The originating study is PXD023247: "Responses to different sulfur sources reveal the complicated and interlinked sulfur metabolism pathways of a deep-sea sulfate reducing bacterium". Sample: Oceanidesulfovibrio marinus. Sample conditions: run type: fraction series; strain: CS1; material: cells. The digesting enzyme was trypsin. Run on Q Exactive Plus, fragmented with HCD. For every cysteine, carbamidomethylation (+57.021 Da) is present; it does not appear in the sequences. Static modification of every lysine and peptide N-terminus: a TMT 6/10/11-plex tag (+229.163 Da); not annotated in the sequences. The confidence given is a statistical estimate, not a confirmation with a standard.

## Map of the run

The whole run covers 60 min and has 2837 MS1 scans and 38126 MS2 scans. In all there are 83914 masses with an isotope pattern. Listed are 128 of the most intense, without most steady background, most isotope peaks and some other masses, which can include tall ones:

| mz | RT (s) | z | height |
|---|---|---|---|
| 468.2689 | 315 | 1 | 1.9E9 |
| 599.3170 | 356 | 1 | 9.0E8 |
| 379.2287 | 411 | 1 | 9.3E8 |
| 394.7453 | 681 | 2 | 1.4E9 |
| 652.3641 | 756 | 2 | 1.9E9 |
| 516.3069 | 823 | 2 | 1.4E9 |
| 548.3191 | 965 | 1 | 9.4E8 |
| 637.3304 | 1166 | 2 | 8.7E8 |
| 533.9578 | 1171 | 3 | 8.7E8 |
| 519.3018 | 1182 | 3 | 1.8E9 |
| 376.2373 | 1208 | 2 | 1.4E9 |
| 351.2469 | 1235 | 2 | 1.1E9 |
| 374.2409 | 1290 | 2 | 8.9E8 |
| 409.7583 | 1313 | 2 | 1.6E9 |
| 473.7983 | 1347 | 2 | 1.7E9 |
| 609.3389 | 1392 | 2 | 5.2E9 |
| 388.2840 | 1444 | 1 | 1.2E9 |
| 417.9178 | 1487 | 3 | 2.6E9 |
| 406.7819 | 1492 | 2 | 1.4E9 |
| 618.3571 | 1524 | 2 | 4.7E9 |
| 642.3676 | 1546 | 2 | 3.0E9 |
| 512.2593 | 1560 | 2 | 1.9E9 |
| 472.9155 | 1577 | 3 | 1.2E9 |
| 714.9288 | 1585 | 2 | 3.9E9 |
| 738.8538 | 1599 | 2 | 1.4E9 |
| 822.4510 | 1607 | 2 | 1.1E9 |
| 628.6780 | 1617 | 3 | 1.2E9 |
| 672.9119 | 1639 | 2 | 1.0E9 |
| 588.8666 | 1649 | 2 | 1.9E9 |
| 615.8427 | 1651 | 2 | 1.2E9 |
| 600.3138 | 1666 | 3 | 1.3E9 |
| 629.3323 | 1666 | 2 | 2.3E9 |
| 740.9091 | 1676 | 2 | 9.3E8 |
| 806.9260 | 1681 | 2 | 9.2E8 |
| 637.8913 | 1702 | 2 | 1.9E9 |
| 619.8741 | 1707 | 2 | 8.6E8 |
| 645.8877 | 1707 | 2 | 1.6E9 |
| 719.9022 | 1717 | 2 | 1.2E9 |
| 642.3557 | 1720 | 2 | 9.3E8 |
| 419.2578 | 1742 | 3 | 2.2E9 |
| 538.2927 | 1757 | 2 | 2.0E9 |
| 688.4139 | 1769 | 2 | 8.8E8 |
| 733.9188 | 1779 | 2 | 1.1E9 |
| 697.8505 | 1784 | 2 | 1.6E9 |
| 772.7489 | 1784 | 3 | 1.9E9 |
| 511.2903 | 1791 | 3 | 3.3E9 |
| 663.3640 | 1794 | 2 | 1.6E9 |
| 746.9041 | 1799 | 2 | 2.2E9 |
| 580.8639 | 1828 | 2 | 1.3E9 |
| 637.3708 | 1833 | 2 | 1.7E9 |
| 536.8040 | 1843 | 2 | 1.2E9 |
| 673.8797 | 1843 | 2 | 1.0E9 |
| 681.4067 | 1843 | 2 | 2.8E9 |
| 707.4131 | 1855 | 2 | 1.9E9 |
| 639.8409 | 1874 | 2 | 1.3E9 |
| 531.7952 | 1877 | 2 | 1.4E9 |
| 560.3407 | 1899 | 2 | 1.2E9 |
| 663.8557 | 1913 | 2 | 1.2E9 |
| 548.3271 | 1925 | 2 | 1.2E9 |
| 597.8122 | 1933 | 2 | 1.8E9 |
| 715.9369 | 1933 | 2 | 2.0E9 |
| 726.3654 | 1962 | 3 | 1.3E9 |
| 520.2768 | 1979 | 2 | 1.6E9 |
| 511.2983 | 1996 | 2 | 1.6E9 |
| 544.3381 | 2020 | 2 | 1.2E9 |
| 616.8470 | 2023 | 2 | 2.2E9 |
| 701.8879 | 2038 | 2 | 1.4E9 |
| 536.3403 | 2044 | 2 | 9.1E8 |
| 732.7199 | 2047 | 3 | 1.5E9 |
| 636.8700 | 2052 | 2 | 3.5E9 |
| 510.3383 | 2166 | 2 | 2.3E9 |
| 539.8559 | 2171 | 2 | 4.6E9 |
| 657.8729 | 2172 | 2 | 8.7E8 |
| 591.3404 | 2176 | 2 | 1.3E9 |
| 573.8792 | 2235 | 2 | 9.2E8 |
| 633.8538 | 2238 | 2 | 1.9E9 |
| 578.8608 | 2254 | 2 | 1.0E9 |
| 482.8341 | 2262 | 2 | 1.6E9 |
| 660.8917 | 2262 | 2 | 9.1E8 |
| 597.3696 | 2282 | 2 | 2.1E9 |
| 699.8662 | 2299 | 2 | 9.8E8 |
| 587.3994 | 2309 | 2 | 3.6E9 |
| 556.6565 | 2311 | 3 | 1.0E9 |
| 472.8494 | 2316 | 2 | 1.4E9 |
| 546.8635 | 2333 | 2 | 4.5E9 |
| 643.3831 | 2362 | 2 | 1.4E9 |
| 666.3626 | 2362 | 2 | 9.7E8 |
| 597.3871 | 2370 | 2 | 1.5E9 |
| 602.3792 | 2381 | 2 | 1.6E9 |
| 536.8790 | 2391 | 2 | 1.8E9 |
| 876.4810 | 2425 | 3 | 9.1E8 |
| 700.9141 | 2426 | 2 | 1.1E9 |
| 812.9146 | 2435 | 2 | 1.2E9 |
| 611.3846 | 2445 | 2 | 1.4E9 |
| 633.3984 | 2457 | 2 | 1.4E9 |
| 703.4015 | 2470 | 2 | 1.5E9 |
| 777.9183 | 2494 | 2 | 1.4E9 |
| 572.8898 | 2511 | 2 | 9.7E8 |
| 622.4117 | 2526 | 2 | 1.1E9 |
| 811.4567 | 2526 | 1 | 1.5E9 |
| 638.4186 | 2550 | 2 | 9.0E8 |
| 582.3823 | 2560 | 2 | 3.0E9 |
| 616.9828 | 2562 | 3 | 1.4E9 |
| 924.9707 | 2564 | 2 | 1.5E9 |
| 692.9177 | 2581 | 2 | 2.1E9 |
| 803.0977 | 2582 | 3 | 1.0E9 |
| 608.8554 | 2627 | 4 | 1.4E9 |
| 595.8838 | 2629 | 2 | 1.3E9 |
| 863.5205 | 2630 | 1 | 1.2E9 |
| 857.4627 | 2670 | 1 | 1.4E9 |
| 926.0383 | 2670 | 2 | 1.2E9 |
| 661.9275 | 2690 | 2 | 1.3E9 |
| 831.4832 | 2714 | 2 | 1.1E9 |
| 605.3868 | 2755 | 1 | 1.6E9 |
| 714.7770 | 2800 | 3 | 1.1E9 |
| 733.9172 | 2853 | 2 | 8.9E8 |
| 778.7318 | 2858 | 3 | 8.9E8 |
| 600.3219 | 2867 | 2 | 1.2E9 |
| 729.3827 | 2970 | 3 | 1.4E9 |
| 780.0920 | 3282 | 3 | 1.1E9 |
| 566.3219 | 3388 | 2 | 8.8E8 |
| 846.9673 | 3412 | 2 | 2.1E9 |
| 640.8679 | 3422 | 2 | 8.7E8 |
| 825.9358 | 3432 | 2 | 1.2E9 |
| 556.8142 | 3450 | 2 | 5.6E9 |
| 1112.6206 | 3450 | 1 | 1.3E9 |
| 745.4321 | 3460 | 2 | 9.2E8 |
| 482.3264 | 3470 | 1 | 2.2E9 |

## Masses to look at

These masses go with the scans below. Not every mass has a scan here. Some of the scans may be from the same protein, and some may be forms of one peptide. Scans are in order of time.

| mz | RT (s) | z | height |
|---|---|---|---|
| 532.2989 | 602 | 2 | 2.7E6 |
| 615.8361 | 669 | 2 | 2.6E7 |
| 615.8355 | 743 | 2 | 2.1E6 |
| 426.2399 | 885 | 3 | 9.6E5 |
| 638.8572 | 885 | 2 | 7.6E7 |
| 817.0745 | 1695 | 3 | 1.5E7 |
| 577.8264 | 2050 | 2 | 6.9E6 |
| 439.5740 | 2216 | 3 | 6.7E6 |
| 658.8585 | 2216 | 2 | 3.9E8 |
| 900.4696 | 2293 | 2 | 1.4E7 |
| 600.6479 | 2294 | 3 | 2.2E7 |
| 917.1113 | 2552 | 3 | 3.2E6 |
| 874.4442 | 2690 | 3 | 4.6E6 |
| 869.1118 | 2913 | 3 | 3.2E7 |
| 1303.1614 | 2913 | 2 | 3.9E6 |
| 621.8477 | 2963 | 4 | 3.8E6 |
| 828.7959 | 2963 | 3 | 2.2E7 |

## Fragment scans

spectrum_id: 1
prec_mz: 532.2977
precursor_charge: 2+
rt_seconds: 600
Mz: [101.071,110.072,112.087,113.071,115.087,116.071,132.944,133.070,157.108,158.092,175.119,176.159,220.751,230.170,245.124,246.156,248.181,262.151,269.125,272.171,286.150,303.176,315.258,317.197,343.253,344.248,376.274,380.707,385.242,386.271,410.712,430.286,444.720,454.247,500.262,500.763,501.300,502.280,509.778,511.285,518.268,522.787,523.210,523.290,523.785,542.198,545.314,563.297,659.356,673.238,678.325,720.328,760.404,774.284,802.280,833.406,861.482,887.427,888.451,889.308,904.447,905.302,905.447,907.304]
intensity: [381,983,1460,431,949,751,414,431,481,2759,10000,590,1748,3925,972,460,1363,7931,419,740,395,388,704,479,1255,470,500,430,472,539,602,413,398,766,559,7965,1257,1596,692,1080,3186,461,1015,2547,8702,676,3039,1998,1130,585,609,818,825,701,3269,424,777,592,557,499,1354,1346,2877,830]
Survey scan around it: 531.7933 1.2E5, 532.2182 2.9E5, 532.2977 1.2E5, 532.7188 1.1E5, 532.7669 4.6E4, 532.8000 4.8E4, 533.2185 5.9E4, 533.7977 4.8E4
Ranking:
* LSDNTQR as its M+1 isotope | probable, 90%
Source protein: Na-K-Cl cotransporter (E8L03_18625, A0ABX6NL58)
Ions assigned: Q immonium (101.071), R-NH3 immonium (112.087), y1-H2O (157.108), y1-NH3 (158.092), y1 (175.119), whole tag (230.170), y2-NH3 (286.150), y2 (303.176), a1 (315.258), b1 (343.253), b2 (430.286), y4-H2O (500.262), y4 (518.268), precursor-H2O²⁺ (522.787), precursor-H2O²⁺+i (523.290), b3 (545.314), b4 (659.356), y6 (720.328), b5 (760.404)

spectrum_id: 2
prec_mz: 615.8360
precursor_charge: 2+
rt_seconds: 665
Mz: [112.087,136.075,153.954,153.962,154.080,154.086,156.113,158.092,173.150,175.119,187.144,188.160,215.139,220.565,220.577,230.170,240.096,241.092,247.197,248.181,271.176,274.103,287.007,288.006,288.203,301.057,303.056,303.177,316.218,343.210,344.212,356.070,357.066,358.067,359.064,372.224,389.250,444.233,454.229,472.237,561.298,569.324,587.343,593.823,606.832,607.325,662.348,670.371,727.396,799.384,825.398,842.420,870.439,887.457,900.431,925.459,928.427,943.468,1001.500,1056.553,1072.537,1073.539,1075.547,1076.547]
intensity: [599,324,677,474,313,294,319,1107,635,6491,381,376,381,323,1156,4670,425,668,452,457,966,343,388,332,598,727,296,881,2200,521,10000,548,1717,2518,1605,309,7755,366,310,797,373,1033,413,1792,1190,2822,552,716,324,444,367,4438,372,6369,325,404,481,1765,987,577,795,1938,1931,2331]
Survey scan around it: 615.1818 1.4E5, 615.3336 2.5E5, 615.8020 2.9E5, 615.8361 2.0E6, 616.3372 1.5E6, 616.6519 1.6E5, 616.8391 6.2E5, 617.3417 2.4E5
Ranking:
* NPQTGDTIR | secure, 99%
Source protein: HU family DNA-binding protein (DQK91_13840, A0A6P1ZEN4)
Ions assigned: R-NH3 immonium (112.087), y1-NH3 (158.092), y1 (175.119), internal TI-CO (187.144), internal TI (215.139), whole tag (230.170), y2-NH3 (271.176), internal TGD (274.103), y2 (288.203), a1 (316.218), b1 (344.212), y3-NH3 (372.224), y3 (389.250), y8²⁺ (444.233), y5 (561.298), b3 (569.324), precursor-H2O²⁺ (606.832), precursor-NH3²⁺ (607.325), y6 (662.348), b4 (670.371), b5 (727.396), b6-NH3 (825.398), b6 (842.420), y8-NH3 (870.439), y8 (887.457), b7-H2O (925.459), b7 (943.468), b8 (1056.553)

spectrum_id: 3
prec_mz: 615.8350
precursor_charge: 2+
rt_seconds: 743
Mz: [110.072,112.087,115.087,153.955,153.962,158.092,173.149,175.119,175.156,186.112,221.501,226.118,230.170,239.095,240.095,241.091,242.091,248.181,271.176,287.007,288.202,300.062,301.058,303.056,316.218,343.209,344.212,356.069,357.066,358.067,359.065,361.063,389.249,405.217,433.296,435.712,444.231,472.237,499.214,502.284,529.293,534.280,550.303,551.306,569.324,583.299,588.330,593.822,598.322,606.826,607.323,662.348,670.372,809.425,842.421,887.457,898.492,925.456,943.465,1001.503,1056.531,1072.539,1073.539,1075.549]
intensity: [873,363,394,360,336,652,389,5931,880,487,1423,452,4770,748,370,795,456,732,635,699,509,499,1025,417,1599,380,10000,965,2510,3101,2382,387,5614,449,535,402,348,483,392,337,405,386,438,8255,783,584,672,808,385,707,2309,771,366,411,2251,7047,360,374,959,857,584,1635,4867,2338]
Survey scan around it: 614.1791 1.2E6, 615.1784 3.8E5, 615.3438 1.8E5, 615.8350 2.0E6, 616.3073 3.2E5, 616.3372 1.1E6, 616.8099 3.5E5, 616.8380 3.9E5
Same precursor as scan 2. The peaks in common include scan 2's b6, b7, y1, y2, y3, y6, y8 and y8²⁺.
Ranking:
* NPQTGDTIR | secure, 99%
Source protein: HU family DNA-binding protein (DQK91_13840, A0A6P1ZEN4)
Ions assigned: R-NH3 immonium (112.087), y1-NH3 (158.092), y1 (175.119), internal PQ (226.118), whole tag (230.170), y2-NH3 (271.176), y2 (288.202), a1 (316.218), b1 (344.212), y3 (389.249), y8²⁺ (444.231), internal PQTGD (499.214), b3 (569.324), precursor-H2O²⁺ (606.826), precursor-NH3²⁺ (607.323), y6 (662.348), b4 (670.372), b6 (842.421), y8 (887.457), b7-H2O (925.456), b7 (943.465)

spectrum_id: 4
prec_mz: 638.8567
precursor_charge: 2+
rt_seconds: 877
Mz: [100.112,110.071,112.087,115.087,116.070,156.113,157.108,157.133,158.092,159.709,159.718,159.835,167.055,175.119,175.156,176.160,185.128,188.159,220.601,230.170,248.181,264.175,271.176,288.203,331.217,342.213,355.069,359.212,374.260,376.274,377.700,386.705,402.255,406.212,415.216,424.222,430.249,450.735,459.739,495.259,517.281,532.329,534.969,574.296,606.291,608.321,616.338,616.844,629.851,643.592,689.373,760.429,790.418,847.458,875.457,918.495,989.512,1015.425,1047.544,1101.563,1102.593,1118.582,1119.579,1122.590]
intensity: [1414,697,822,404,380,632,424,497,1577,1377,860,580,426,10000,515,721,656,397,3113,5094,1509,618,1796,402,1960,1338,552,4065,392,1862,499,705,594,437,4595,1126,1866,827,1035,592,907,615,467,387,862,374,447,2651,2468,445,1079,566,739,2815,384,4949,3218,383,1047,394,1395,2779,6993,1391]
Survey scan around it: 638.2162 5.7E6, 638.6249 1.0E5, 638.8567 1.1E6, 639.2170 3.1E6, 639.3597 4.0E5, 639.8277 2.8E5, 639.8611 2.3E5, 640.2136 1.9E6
Ranking:
* EASATTGAALR | probable, 90%
Source protein: SDR family oxidoreductase (E8L03_11210, A0ABX6NHD7)
Ions assigned: R-NH3 immonium (112.087), y1-H2O (157.108), internal AL-CO (157.133), y1-NH3 (158.092), y1 (175.119), internal AL (185.128), whole tag (230.170), y2-NH3 (271.176), y2 (288.203), a1 (331.217), y3-NH3 (342.213), b1 (359.212), a2 (402.255), b2 (430.249), b3 (517.281), precursor-H2O²⁺ (629.851), b5 (689.373), y8 (760.429), b6 (790.418), y9 (847.458), y10 (918.495), b9 (989.512), b10 (1102.593)

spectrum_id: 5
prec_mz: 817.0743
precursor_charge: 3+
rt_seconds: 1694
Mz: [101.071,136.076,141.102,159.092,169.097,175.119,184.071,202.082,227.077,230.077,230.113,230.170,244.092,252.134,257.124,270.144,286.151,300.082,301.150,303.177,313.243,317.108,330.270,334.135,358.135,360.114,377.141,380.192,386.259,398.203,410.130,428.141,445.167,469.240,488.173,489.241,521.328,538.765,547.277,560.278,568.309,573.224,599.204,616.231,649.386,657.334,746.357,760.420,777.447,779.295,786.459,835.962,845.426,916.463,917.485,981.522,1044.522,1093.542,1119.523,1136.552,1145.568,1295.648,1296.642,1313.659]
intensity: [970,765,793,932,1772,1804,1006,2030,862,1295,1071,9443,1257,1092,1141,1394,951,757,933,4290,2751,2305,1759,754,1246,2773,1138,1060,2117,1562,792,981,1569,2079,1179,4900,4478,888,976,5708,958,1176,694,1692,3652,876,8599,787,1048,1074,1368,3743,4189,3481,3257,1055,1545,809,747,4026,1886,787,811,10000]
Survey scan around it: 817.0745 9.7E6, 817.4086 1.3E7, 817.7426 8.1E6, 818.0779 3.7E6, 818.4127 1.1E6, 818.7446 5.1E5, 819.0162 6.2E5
Ranking: unassigned

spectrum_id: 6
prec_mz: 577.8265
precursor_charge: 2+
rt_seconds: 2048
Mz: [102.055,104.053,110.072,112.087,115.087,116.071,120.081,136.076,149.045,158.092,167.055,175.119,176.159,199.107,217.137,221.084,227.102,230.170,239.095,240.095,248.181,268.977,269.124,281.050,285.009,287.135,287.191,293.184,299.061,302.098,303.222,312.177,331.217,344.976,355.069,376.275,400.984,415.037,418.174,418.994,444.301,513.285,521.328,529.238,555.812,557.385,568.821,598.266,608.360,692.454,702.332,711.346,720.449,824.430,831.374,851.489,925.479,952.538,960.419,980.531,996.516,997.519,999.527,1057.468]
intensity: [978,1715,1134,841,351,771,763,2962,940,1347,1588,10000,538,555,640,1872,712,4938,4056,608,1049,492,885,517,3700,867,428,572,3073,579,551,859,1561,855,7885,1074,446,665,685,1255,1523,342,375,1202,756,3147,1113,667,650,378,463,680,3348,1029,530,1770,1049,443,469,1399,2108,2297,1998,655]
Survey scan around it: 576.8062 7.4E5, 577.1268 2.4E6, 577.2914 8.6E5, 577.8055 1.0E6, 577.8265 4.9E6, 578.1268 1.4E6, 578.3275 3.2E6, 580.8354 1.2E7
Ranking:
* TLLYMER | secure, 99%
Source protein: Fmu (Sun) domain-containing protein (E8L03_14360, A0ABX6NHC5)
Ions assigned: E immonium (102.055), M immonium (104.053), R-NH3 immonium (112.087), Y immonium (136.076), y1-NH3 (158.092), y1 (175.119), whole tag (230.170), y2-NH3 (287.135), a1 (303.222), b1 (331.217), y3-NH3 (418.174), b2 (444.301), b3 (557.385), precursor-H2O²⁺ (568.821), y4 (598.266), a4 (692.454), y5 (711.346), b4 (720.449), y6 (824.430), b5 (851.489), a6 (952.538), b6 (980.531)

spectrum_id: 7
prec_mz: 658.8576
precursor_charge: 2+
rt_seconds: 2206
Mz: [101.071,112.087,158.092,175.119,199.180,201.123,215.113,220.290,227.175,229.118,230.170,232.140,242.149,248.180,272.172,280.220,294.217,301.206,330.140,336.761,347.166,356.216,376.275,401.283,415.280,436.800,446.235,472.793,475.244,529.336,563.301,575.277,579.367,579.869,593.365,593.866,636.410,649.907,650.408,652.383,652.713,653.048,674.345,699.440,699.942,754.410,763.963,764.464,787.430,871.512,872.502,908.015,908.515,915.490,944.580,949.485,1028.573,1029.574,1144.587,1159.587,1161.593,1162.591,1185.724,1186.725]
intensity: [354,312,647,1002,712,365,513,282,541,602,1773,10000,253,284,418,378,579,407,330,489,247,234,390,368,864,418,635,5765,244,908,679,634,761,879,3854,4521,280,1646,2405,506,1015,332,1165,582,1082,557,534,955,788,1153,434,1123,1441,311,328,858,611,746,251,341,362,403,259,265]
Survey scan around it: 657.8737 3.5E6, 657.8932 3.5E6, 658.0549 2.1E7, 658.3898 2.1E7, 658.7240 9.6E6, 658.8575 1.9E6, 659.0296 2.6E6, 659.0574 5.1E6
Ranking:
* AFDAFCK | probable, 90%
Source protein: HU family DNA-binding protein (DQK91_13840, A0A6P1ZEN4)
Ions assigned: whole tag (230.170), b1 (301.206), y1 (376.275), b3 (563.301), y4 (754.410)
Another precursor seems to contribute: KIEDIQIVEVDGR (3+), giving y1 (175.119), y2 (232.140), y3 (347.166), y4 (446.235), y5 (575.277), y6 (674.345), y7 (787.430), y8 (915.490), b4 (944.580), y9 (1028.573), b6 (1185.724)

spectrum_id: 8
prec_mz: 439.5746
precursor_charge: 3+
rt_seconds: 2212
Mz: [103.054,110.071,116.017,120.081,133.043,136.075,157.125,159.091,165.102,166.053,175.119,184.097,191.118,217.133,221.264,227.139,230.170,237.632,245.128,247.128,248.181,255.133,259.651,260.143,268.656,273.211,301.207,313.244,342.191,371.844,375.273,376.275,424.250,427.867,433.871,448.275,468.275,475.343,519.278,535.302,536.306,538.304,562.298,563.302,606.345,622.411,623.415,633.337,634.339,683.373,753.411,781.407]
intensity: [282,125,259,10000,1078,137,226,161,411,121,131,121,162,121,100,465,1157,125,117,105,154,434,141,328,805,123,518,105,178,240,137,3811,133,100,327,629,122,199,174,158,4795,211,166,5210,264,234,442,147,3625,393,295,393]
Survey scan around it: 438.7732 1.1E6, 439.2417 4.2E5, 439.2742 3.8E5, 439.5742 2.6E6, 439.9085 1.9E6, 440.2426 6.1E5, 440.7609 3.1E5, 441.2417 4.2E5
The same neutral mass as scan 7, in a different charge state and at about the same time. The peaks in common include scan 7's b1, b3 and y1.
Ranking:
* AFDAFCK | secure, 99%
Source protein: HU family DNA-binding protein (DQK91_13840, A0A6P1ZEN4)
Ions assigned: F immonium (120.081), C(cam) immonium (133.043), whole tag (230.170), y2-NH3²⁺ (260.143), y2²⁺ (268.656), a1 (273.211), b1 (301.207), y3²⁺ (342.191), y1 (376.275), b2 (448.275), y2-NH3 (519.278), a3 (535.302), y2 (536.306), b3 (563.302), a4 (606.345), b4 (634.339), y3 (683.373), a5 (753.411), b5 (781.407)

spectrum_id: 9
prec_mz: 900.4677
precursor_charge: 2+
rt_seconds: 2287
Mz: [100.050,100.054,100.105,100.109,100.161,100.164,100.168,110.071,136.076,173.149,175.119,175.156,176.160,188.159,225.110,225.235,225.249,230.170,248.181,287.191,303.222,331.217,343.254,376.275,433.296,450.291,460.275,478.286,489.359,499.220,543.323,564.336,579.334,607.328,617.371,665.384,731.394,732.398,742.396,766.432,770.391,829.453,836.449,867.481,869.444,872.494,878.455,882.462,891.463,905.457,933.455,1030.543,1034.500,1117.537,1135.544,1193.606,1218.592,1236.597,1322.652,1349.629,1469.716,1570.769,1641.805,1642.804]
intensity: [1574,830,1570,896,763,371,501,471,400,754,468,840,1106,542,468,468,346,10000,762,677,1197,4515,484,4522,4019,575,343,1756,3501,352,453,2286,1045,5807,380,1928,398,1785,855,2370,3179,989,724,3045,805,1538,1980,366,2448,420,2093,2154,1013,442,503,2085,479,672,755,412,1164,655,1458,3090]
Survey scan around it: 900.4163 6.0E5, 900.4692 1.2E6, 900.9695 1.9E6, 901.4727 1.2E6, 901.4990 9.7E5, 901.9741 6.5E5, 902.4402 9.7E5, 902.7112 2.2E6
Ranking:
* TFEYYTTTMGK | secure, 99%
Source protein: Type IV pilus assembly protein PilM (DQK91_13395, A0A6P1ZGK6)
Ions assigned: Y immonium (136.076), whole tag (230.170), a1 (303.222), b1 (331.217), y1 (376.275), y2 (433.296), a2 (450.291), b2-H2O (460.275), b2 (478.286), y3 (564.336), a3 (579.334), b3 (607.328), y4 (665.384), a4 (742.396), y5 (766.432), b4 (770.391), y6 (867.481), precursor-H2O²⁺ (891.463), a5 (905.457), b5 (933.455), y7 (1030.543), b6 (1034.500), b7-H2O (1117.537), b7 (1135.544), y8 (1193.606), b8-H2O (1218.592), b8 (1236.597), y9 (1322.652), b9-H2O (1349.629), y10 (1469.716)

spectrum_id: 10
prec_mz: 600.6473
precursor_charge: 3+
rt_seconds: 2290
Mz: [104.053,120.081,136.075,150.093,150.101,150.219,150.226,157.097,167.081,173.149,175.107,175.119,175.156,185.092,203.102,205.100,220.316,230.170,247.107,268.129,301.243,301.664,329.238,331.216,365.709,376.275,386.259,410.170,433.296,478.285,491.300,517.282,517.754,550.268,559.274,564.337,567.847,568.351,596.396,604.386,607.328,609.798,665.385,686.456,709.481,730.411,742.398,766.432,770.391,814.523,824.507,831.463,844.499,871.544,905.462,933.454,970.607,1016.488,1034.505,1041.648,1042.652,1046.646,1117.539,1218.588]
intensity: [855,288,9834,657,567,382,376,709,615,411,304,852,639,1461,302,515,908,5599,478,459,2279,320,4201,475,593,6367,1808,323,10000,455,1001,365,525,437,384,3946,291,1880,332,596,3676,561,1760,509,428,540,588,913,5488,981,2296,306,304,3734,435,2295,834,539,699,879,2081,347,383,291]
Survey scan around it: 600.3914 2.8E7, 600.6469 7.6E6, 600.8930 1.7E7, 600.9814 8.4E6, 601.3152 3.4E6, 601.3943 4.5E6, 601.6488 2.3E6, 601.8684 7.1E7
Same neutral mass as scan 9, at another charge and at about the same time. Recurring here: scan 9's b4, b5, b6, y1, y2, y3, y4 and y5.
Ranking:
* TFEYYTTTMGK | secure, 99%
Source protein: Type IV pilus assembly protein PilM (DQK91_13395, A0A6P1ZGK6)
Ions assigned: M immonium (104.053), F immonium (120.081), Y immonium (136.075), internal TT-CO (175.107), internal TT-H2O (185.092), internal TT (203.102), whole tag (230.170), b1 (331.216), y1 (376.275), y2 (433.296), b2 (478.285), y3 (564.337), b3 (607.328), y4 (665.385), a4 (742.398), y5 (766.432), b4 (770.391), a5 (905.462), b5 (933.454), b6-H2O (1016.488), b6 (1034.505), b7-H2O (1117.539), b8-H2O (1218.588)
Another precursor seems to contribute: VGPLLDK (2+), giving b2 (386.259), y2 (491.300), b4 (596.396), y3 (604.386), b5 (709.481), y5 (814.523), b6 (824.507), y6 (871.544)

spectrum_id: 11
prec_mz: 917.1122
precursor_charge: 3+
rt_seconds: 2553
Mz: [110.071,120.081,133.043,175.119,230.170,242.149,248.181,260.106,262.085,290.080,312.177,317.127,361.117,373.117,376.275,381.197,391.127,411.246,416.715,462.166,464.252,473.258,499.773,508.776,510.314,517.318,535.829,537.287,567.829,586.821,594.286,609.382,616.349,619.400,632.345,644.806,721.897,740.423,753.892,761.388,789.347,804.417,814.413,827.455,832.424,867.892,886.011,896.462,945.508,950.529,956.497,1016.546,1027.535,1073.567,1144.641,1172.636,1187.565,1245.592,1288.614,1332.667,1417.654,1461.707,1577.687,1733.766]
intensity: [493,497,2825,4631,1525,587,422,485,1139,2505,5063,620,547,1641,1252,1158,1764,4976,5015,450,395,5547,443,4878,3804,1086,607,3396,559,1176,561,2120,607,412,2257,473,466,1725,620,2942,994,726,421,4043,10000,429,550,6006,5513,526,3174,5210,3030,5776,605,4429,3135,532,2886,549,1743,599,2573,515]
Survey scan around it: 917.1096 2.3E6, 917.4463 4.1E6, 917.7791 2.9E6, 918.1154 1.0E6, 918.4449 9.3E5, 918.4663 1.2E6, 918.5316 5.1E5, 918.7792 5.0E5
Ranking:
* STVDEALAGVCETCAESMVVVHR | secure, 99%
Source protein: Acetate--CoA ligase (acs, A0ABX6NGL9)
Ions assigned: H immonium (110.071), C(cam) immonium (133.043), y1 (175.119), whole tag (230.170), internal LAG (242.149), internal VC (260.106), internal TC (262.085), internal CE (290.080), y2 (312.177), internal GVC (317.127), internal CAE (361.117), internal CET-H2O (373.117), internal CET (391.127), y3 (411.246), internal ETCA (462.166), y4 (510.314), b3 (517.318), y10²⁺ (594.286), y5 (609.382), b4 (632.345), y11²⁺ (644.806), y6 (740.423), b5 (761.388), y13²⁺ (789.347), b6-H2O (814.413), y7 (827.455), b6 (832.424), b7 (945.508), y8 (956.497), b8 (1016.546), y9 (1027.535), b9 (1073.567), a10 (1144.641), b10 (1172.636), y10 (1187.565), y11 (1288.614), b11 (1332.667), y12 (1417.654), b12 (1461.707), y13 (1577.687), y15 (1733.766)

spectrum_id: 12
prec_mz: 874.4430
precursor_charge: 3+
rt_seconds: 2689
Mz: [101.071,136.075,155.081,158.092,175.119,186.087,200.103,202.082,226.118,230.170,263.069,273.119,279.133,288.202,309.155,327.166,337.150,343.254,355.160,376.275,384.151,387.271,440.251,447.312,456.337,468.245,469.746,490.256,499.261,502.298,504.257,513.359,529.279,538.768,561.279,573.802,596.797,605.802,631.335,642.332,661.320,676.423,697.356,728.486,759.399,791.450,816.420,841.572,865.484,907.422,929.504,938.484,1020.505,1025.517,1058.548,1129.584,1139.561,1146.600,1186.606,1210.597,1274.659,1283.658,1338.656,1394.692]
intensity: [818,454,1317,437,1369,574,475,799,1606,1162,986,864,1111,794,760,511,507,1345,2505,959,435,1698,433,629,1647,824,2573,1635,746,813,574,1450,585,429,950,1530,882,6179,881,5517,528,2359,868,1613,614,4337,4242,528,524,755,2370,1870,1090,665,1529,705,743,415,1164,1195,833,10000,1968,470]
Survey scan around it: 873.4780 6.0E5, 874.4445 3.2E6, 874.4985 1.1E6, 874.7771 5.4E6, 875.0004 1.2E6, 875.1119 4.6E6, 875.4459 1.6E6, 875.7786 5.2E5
Ranking:
* LLGYDM(ox)SNAQPGAELGQEDVLR | secure, 99%
Source protein: Type IV pilus assembly protein PilM (DQK91_13395, A0A6P1ZGK6)
Ions assigned: Q immonium (101.071), Y immonium (136.075), internal PG (155.081), y1-NH3 (158.092), y1 (175.119), internal NA (186.087), internal AQ (200.103), internal SN (202.082), internal QP (226.118), whole tag (230.170), internal DM(ox) (263.069), internal SNA (273.119), y2 (288.202), b1 (343.254), internal PGAE (355.160), y3 (387.271), b2 (456.337), internal PGAEL (468.245), y4 (502.298), b3 (513.359), y5 (631.335), y12²⁺ (642.332), b4 (676.423), y13-H2O²⁺ (697.356), y6 (759.399), b5 (791.450), y7 (816.420), y17-NH3²⁺ (907.422), y8 (929.504), b6 (938.484), b7 (1025.517), y9 (1058.548), y10 (1129.584), b8 (1139.561), b9-CH4SO (1146.600), y11 (1186.606), b9 (1210.597), b10-CH4SO (1274.659), y12 (1283.658), b10 (1338.656), y13-NH3 (1394.692)

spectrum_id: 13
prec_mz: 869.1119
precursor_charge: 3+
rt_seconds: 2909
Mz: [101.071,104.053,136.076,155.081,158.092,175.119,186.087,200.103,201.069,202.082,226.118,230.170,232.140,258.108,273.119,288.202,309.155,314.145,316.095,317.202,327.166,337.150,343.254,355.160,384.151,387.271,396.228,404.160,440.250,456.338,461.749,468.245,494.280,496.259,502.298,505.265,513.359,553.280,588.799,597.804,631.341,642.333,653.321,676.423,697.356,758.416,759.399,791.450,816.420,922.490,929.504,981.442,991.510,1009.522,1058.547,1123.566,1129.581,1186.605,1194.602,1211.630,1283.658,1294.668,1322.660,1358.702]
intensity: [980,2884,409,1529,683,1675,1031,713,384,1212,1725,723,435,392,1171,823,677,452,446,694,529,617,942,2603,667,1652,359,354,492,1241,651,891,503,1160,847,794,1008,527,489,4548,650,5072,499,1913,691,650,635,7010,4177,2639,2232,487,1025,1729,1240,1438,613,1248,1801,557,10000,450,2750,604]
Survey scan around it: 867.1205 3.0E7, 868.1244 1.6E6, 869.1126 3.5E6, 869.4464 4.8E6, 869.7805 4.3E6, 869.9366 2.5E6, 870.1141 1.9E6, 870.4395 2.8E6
Compared with scan 12, this peptide measures about 15.99 Da lighter. Shared peaks include that scan's y6, y7, y8, y9, y10, y11, y12 and y12²⁺. Moved by the same mass: that scan's b6 to 922.490, b7 to 1009.522, b8 to 1123.566, b9 to 1194.602, b10 to 1322.660.
Ranking:
* LLGYDMSNAQPGAELGQEDVLR | secure, 99%
Source protein: Type IV pilus assembly protein PilM (DQK91_13395, A0A6P1ZGK6)
Ions assigned: Q immonium (101.071), M immonium (104.053), Y immonium (136.076), internal PG (155.081), y1-NH3 (158.092), y1 (175.119), internal NA (186.087), internal AQ (200.103), internal SN (202.082), internal QP (226.118), whole tag (230.170), internal QE (258.108), internal SNA (273.119), y2 (288.202), internal NAQ (314.145), b1 (343.254), internal PGAE (355.160), y3 (387.271), internal MSNA (404.160), b2 (456.338), internal PGAEL (468.245), y4 (502.298), b3 (513.359), y5 (631.341), y12²⁺ (642.333), b4 (676.423), y13-H2O²⁺ (697.356), y6 (759.399), b5 (791.450), y7 (816.420), b6 (922.490), y8 (929.504), b7-H2O (991.510), b7 (1009.522), y9 (1058.547), b8 (1123.566), y10 (1129.581), y11 (1186.605), b9 (1194.602), y12 (1283.658), a10 (1294.668), b10 (1322.660)

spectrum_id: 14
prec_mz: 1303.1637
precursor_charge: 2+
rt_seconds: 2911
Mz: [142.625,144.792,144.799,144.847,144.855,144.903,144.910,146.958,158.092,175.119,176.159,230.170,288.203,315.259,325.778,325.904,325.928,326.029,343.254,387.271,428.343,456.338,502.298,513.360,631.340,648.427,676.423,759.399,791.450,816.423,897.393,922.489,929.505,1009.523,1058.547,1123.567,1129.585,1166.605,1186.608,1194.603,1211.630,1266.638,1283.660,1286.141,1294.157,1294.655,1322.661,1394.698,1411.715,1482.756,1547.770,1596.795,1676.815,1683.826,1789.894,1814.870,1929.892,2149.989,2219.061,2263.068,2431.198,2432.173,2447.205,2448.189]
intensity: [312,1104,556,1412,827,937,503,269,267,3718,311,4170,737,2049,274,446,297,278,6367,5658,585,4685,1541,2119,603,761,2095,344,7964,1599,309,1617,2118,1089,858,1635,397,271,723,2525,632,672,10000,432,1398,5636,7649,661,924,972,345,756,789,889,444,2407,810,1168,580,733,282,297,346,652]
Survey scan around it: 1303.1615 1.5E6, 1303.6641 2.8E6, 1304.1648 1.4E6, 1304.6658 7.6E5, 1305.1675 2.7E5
Same neutral mass as scan 13, in a different charge state and at about the same time. Shared peaks include that scan's y5, y6, y7, y8, y9, y10, y11 and y12.
Ranking:
* LLGYDMSNAQPGAELGQEDVLR | secure, 99%
Source protein: Type IV pilus assembly protein PilM (DQK91_13395, A0A6P1ZGK6)
Ions assigned: y1-NH3 (158.092), y1 (175.119), whole tag (230.170), y2 (288.203), a1 (315.259), b1 (343.254), y3 (387.271), a2 (428.343), b2 (456.338), y4 (502.298), b3 (513.360), y5 (631.340), a4 (648.427), b4 (676.423), y6 (759.399), b5 (791.450), y7 (816.423), b6 (922.489), y8 (929.505), b7 (1009.523), y9 (1058.547), b8 (1123.567), y10 (1129.585), a9 (1166.605), y11 (1186.608), b9 (1194.603), y12-NH3 (1266.638), y12 (1283.660), precursor-H2O²⁺ (1294.157), precursor-NH3²⁺ (1294.655), b10 (1322.661), y13-NH3 (1394.698), y13 (1411.715), y14 (1482.756), b13 (1547.770), y15 (1596.795), b14 (1676.815), y16 (1683.826), b15 (1789.894), y17 (1814.870), y18 (1929.892), y20 (2149.989), b19 (2219.061), y21 (2263.068), b21 (2431.198)

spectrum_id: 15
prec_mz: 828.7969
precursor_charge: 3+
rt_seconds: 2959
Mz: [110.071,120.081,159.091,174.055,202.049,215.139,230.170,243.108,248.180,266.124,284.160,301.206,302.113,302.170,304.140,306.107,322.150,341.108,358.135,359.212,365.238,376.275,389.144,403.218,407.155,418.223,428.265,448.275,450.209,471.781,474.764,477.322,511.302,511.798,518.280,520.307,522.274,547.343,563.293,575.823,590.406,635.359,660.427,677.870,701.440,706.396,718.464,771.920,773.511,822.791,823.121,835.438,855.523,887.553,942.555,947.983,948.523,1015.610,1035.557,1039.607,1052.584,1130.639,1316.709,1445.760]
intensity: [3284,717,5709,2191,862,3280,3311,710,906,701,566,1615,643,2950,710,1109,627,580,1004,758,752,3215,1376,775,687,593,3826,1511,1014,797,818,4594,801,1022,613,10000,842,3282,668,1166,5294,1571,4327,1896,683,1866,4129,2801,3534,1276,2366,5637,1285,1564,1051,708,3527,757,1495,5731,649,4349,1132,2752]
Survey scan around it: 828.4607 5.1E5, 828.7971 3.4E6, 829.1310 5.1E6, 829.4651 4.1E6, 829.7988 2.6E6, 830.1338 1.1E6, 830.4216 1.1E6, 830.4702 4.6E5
Ranking:
* AFVLLNQDWEPSHQLTK | secure, 99%
Source protein: Acetate--CoA ligase (acs, A0ABX6NGL9)
Ions assigned: H immonium (110.071), F immonium (120.081), W immonium (159.091), internal LT (215.139), whole tag (230.170), internal NQ (243.108), internal HQ (266.124), b1 (301.206), internal DW (302.113), internal PSH-H2O (304.140), internal PSH (322.150), internal NQD (358.135), y1 (376.275), y5²⁺ (428.265), b2 (448.275), internal PSHQ (450.209), y6²⁺ (471.781), y2 (477.322), y7-H2O²⁺ (511.302), y7-NH3²⁺ (511.798), y7²⁺ (520.307), b3 (547.343), internal PSHQL (563.293), y8-H2O²⁺ (575.823), y3 (590.406), b4 (660.427), y9²⁺ (677.870), y4-NH3 (701.440), y4 (718.464), b5 (773.511), precursor-H2O³⁺ (822.791), precursor-NH3³⁺ (823.121), y5 (855.523), b6 (887.553), y6 (942.555), b14²⁺ (947.983), b7 (1015.610), y7 (1039.607), b8 (1130.639), b9 (1316.709), b10 (1445.760)

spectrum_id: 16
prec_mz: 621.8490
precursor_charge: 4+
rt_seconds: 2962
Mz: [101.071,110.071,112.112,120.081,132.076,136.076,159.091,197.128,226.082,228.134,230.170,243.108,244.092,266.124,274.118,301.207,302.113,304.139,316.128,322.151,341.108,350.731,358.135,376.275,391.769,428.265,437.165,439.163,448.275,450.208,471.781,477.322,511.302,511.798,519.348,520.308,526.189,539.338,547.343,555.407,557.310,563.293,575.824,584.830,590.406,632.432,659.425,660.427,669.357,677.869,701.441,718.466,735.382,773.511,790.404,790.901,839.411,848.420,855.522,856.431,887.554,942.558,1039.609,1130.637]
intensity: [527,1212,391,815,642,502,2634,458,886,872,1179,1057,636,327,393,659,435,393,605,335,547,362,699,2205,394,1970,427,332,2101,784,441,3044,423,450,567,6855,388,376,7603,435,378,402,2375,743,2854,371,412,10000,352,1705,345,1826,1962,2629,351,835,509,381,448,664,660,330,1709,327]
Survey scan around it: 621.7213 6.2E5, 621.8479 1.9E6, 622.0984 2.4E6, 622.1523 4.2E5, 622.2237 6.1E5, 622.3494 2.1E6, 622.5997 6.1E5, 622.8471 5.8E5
Same neutral mass as scan 15, in a different charge state and at about the same time. Recurring here: that scan's y4, y5, y5²⁺, y6, y6²⁺, y7, y7²⁺ and y9²⁺.
Ranking:
* AFVLLNQDWEPSHQLTK | secure, 99%
Source protein: Acetate--CoA ligase (acs, A0ABX6NGL9)
Ions assigned: Q immonium (101.071), H immonium (110.071), F immonium (120.081), W immonium (159.091), internal LN (228.134), whole tag (230.170), internal NQ (243.108), internal QD (244.092), internal HQ (266.124), internal DW-CO (274.118), b1 (301.207), internal DW (302.113), internal PSH-H2O (304.139), internal WE (316.128), internal PSH (322.151), y4-H2O²⁺ (350.731), internal NQD (358.135), y1 (376.275), y5²⁺ (428.265), b2 (448.275), internal PSHQ (450.208), y6²⁺ (471.781), y2 (477.322), y7-H2O²⁺ (511.302), y7-NH3²⁺ (511.798), a3 (519.348), y7²⁺ (520.308), b3 (547.343), internal PSHQL (563.293), y8-H2O²⁺ (575.824), y8²⁺ (584.830), y3 (590.406), a4 (632.432), b4 (660.427), y9-NH3²⁺ (669.357), y9²⁺ (677.869), y4-NH3 (701.441), y4 (718.466), y10²⁺ (735.382), b5 (773.511), y11-H2O²⁺ (790.404), y11-NH3²⁺ (790.901), y5 (855.522), y12²⁺ (856.431), b6 (887.554), y6 (942.558), y7 (1039.609), b8 (1130.637)

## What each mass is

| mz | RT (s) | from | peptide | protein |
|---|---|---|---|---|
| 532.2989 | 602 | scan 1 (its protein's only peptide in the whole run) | LSDNTQR as its M+1 isotope | Na-K-Cl cotransporter (A0ABX6NL58) (rests on one peptide) |
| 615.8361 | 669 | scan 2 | NPQTGDTIR | HU family DNA-binding protein (A0A6P1ZEN4) |
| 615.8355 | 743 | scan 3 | NPQTGDTIR | HU family DNA-binding protein (A0A6P1ZEN4) |
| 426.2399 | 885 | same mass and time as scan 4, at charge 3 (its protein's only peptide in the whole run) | EASATTGAALR | SDR family oxidoreductase (A0ABX6NHD7) (rests on one peptide) |
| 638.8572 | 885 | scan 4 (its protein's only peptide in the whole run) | EASATTGAALR | SDR family oxidoreductase (A0ABX6NHD7) (rests on one peptide) |
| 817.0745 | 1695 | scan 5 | unlabelled | - |
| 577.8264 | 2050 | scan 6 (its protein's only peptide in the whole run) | TLLYMER | Fmu (Sun) domain-containing protein (A0ABX6NHC5) (rests on one peptide) |
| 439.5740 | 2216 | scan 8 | AFDAFCK | HU family DNA-binding protein (A0A6P1ZEN4) |
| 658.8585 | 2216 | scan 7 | AFDAFCK | HU family DNA-binding protein (A0A6P1ZEN4) |
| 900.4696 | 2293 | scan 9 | TFEYYTTTMGK | Type IV pilus assembly protein PilM (A0A6P1ZGK6) |
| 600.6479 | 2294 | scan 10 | TFEYYTTTMGK | Type IV pilus assembly protein PilM (A0A6P1ZGK6) |
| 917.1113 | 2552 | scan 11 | STVDEALAGVCETCAESMVVVHR | acs |
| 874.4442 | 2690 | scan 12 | LLGYDM(ox)SNAQPGAELGQEDVLR | Type IV pilus assembly protein PilM (A0A6P1ZGK6) |
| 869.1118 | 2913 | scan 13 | LLGYDMSNAQPGAELGQEDVLR | Type IV pilus assembly protein PilM (A0A6P1ZGK6) |
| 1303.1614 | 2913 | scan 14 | LLGYDMSNAQPGAELGQEDVLR | Type IV pilus assembly protein PilM (A0A6P1ZGK6) |
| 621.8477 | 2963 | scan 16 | AFVLLNQDWEPSHQLTK | acs |
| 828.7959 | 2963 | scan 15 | AFVLLNQDWEPSHQLTK | acs |

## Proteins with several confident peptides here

- Scans 2, 3, 7 and 8: 2 peptides of HU family DNA-binding protein (DQK91_13840, A0A6P1ZEN4). These scans cover residues 28-34 and 66-74 of its 95 residues.
- Scans 9, 10, 12, 13 and 14: 2 peptides of Type IV pilus assembly protein PilM (DQK91_13395, A0A6P1ZGK6). These scans cover residues 324-345 and 361-371 of its 649 residues.
- Scans 11, 15 and 16: 2 peptides of Acetate--CoA ligase (acs, A0ABX6NGL9). These scans cover residues 225-247 and 585-601 of its 656 residues.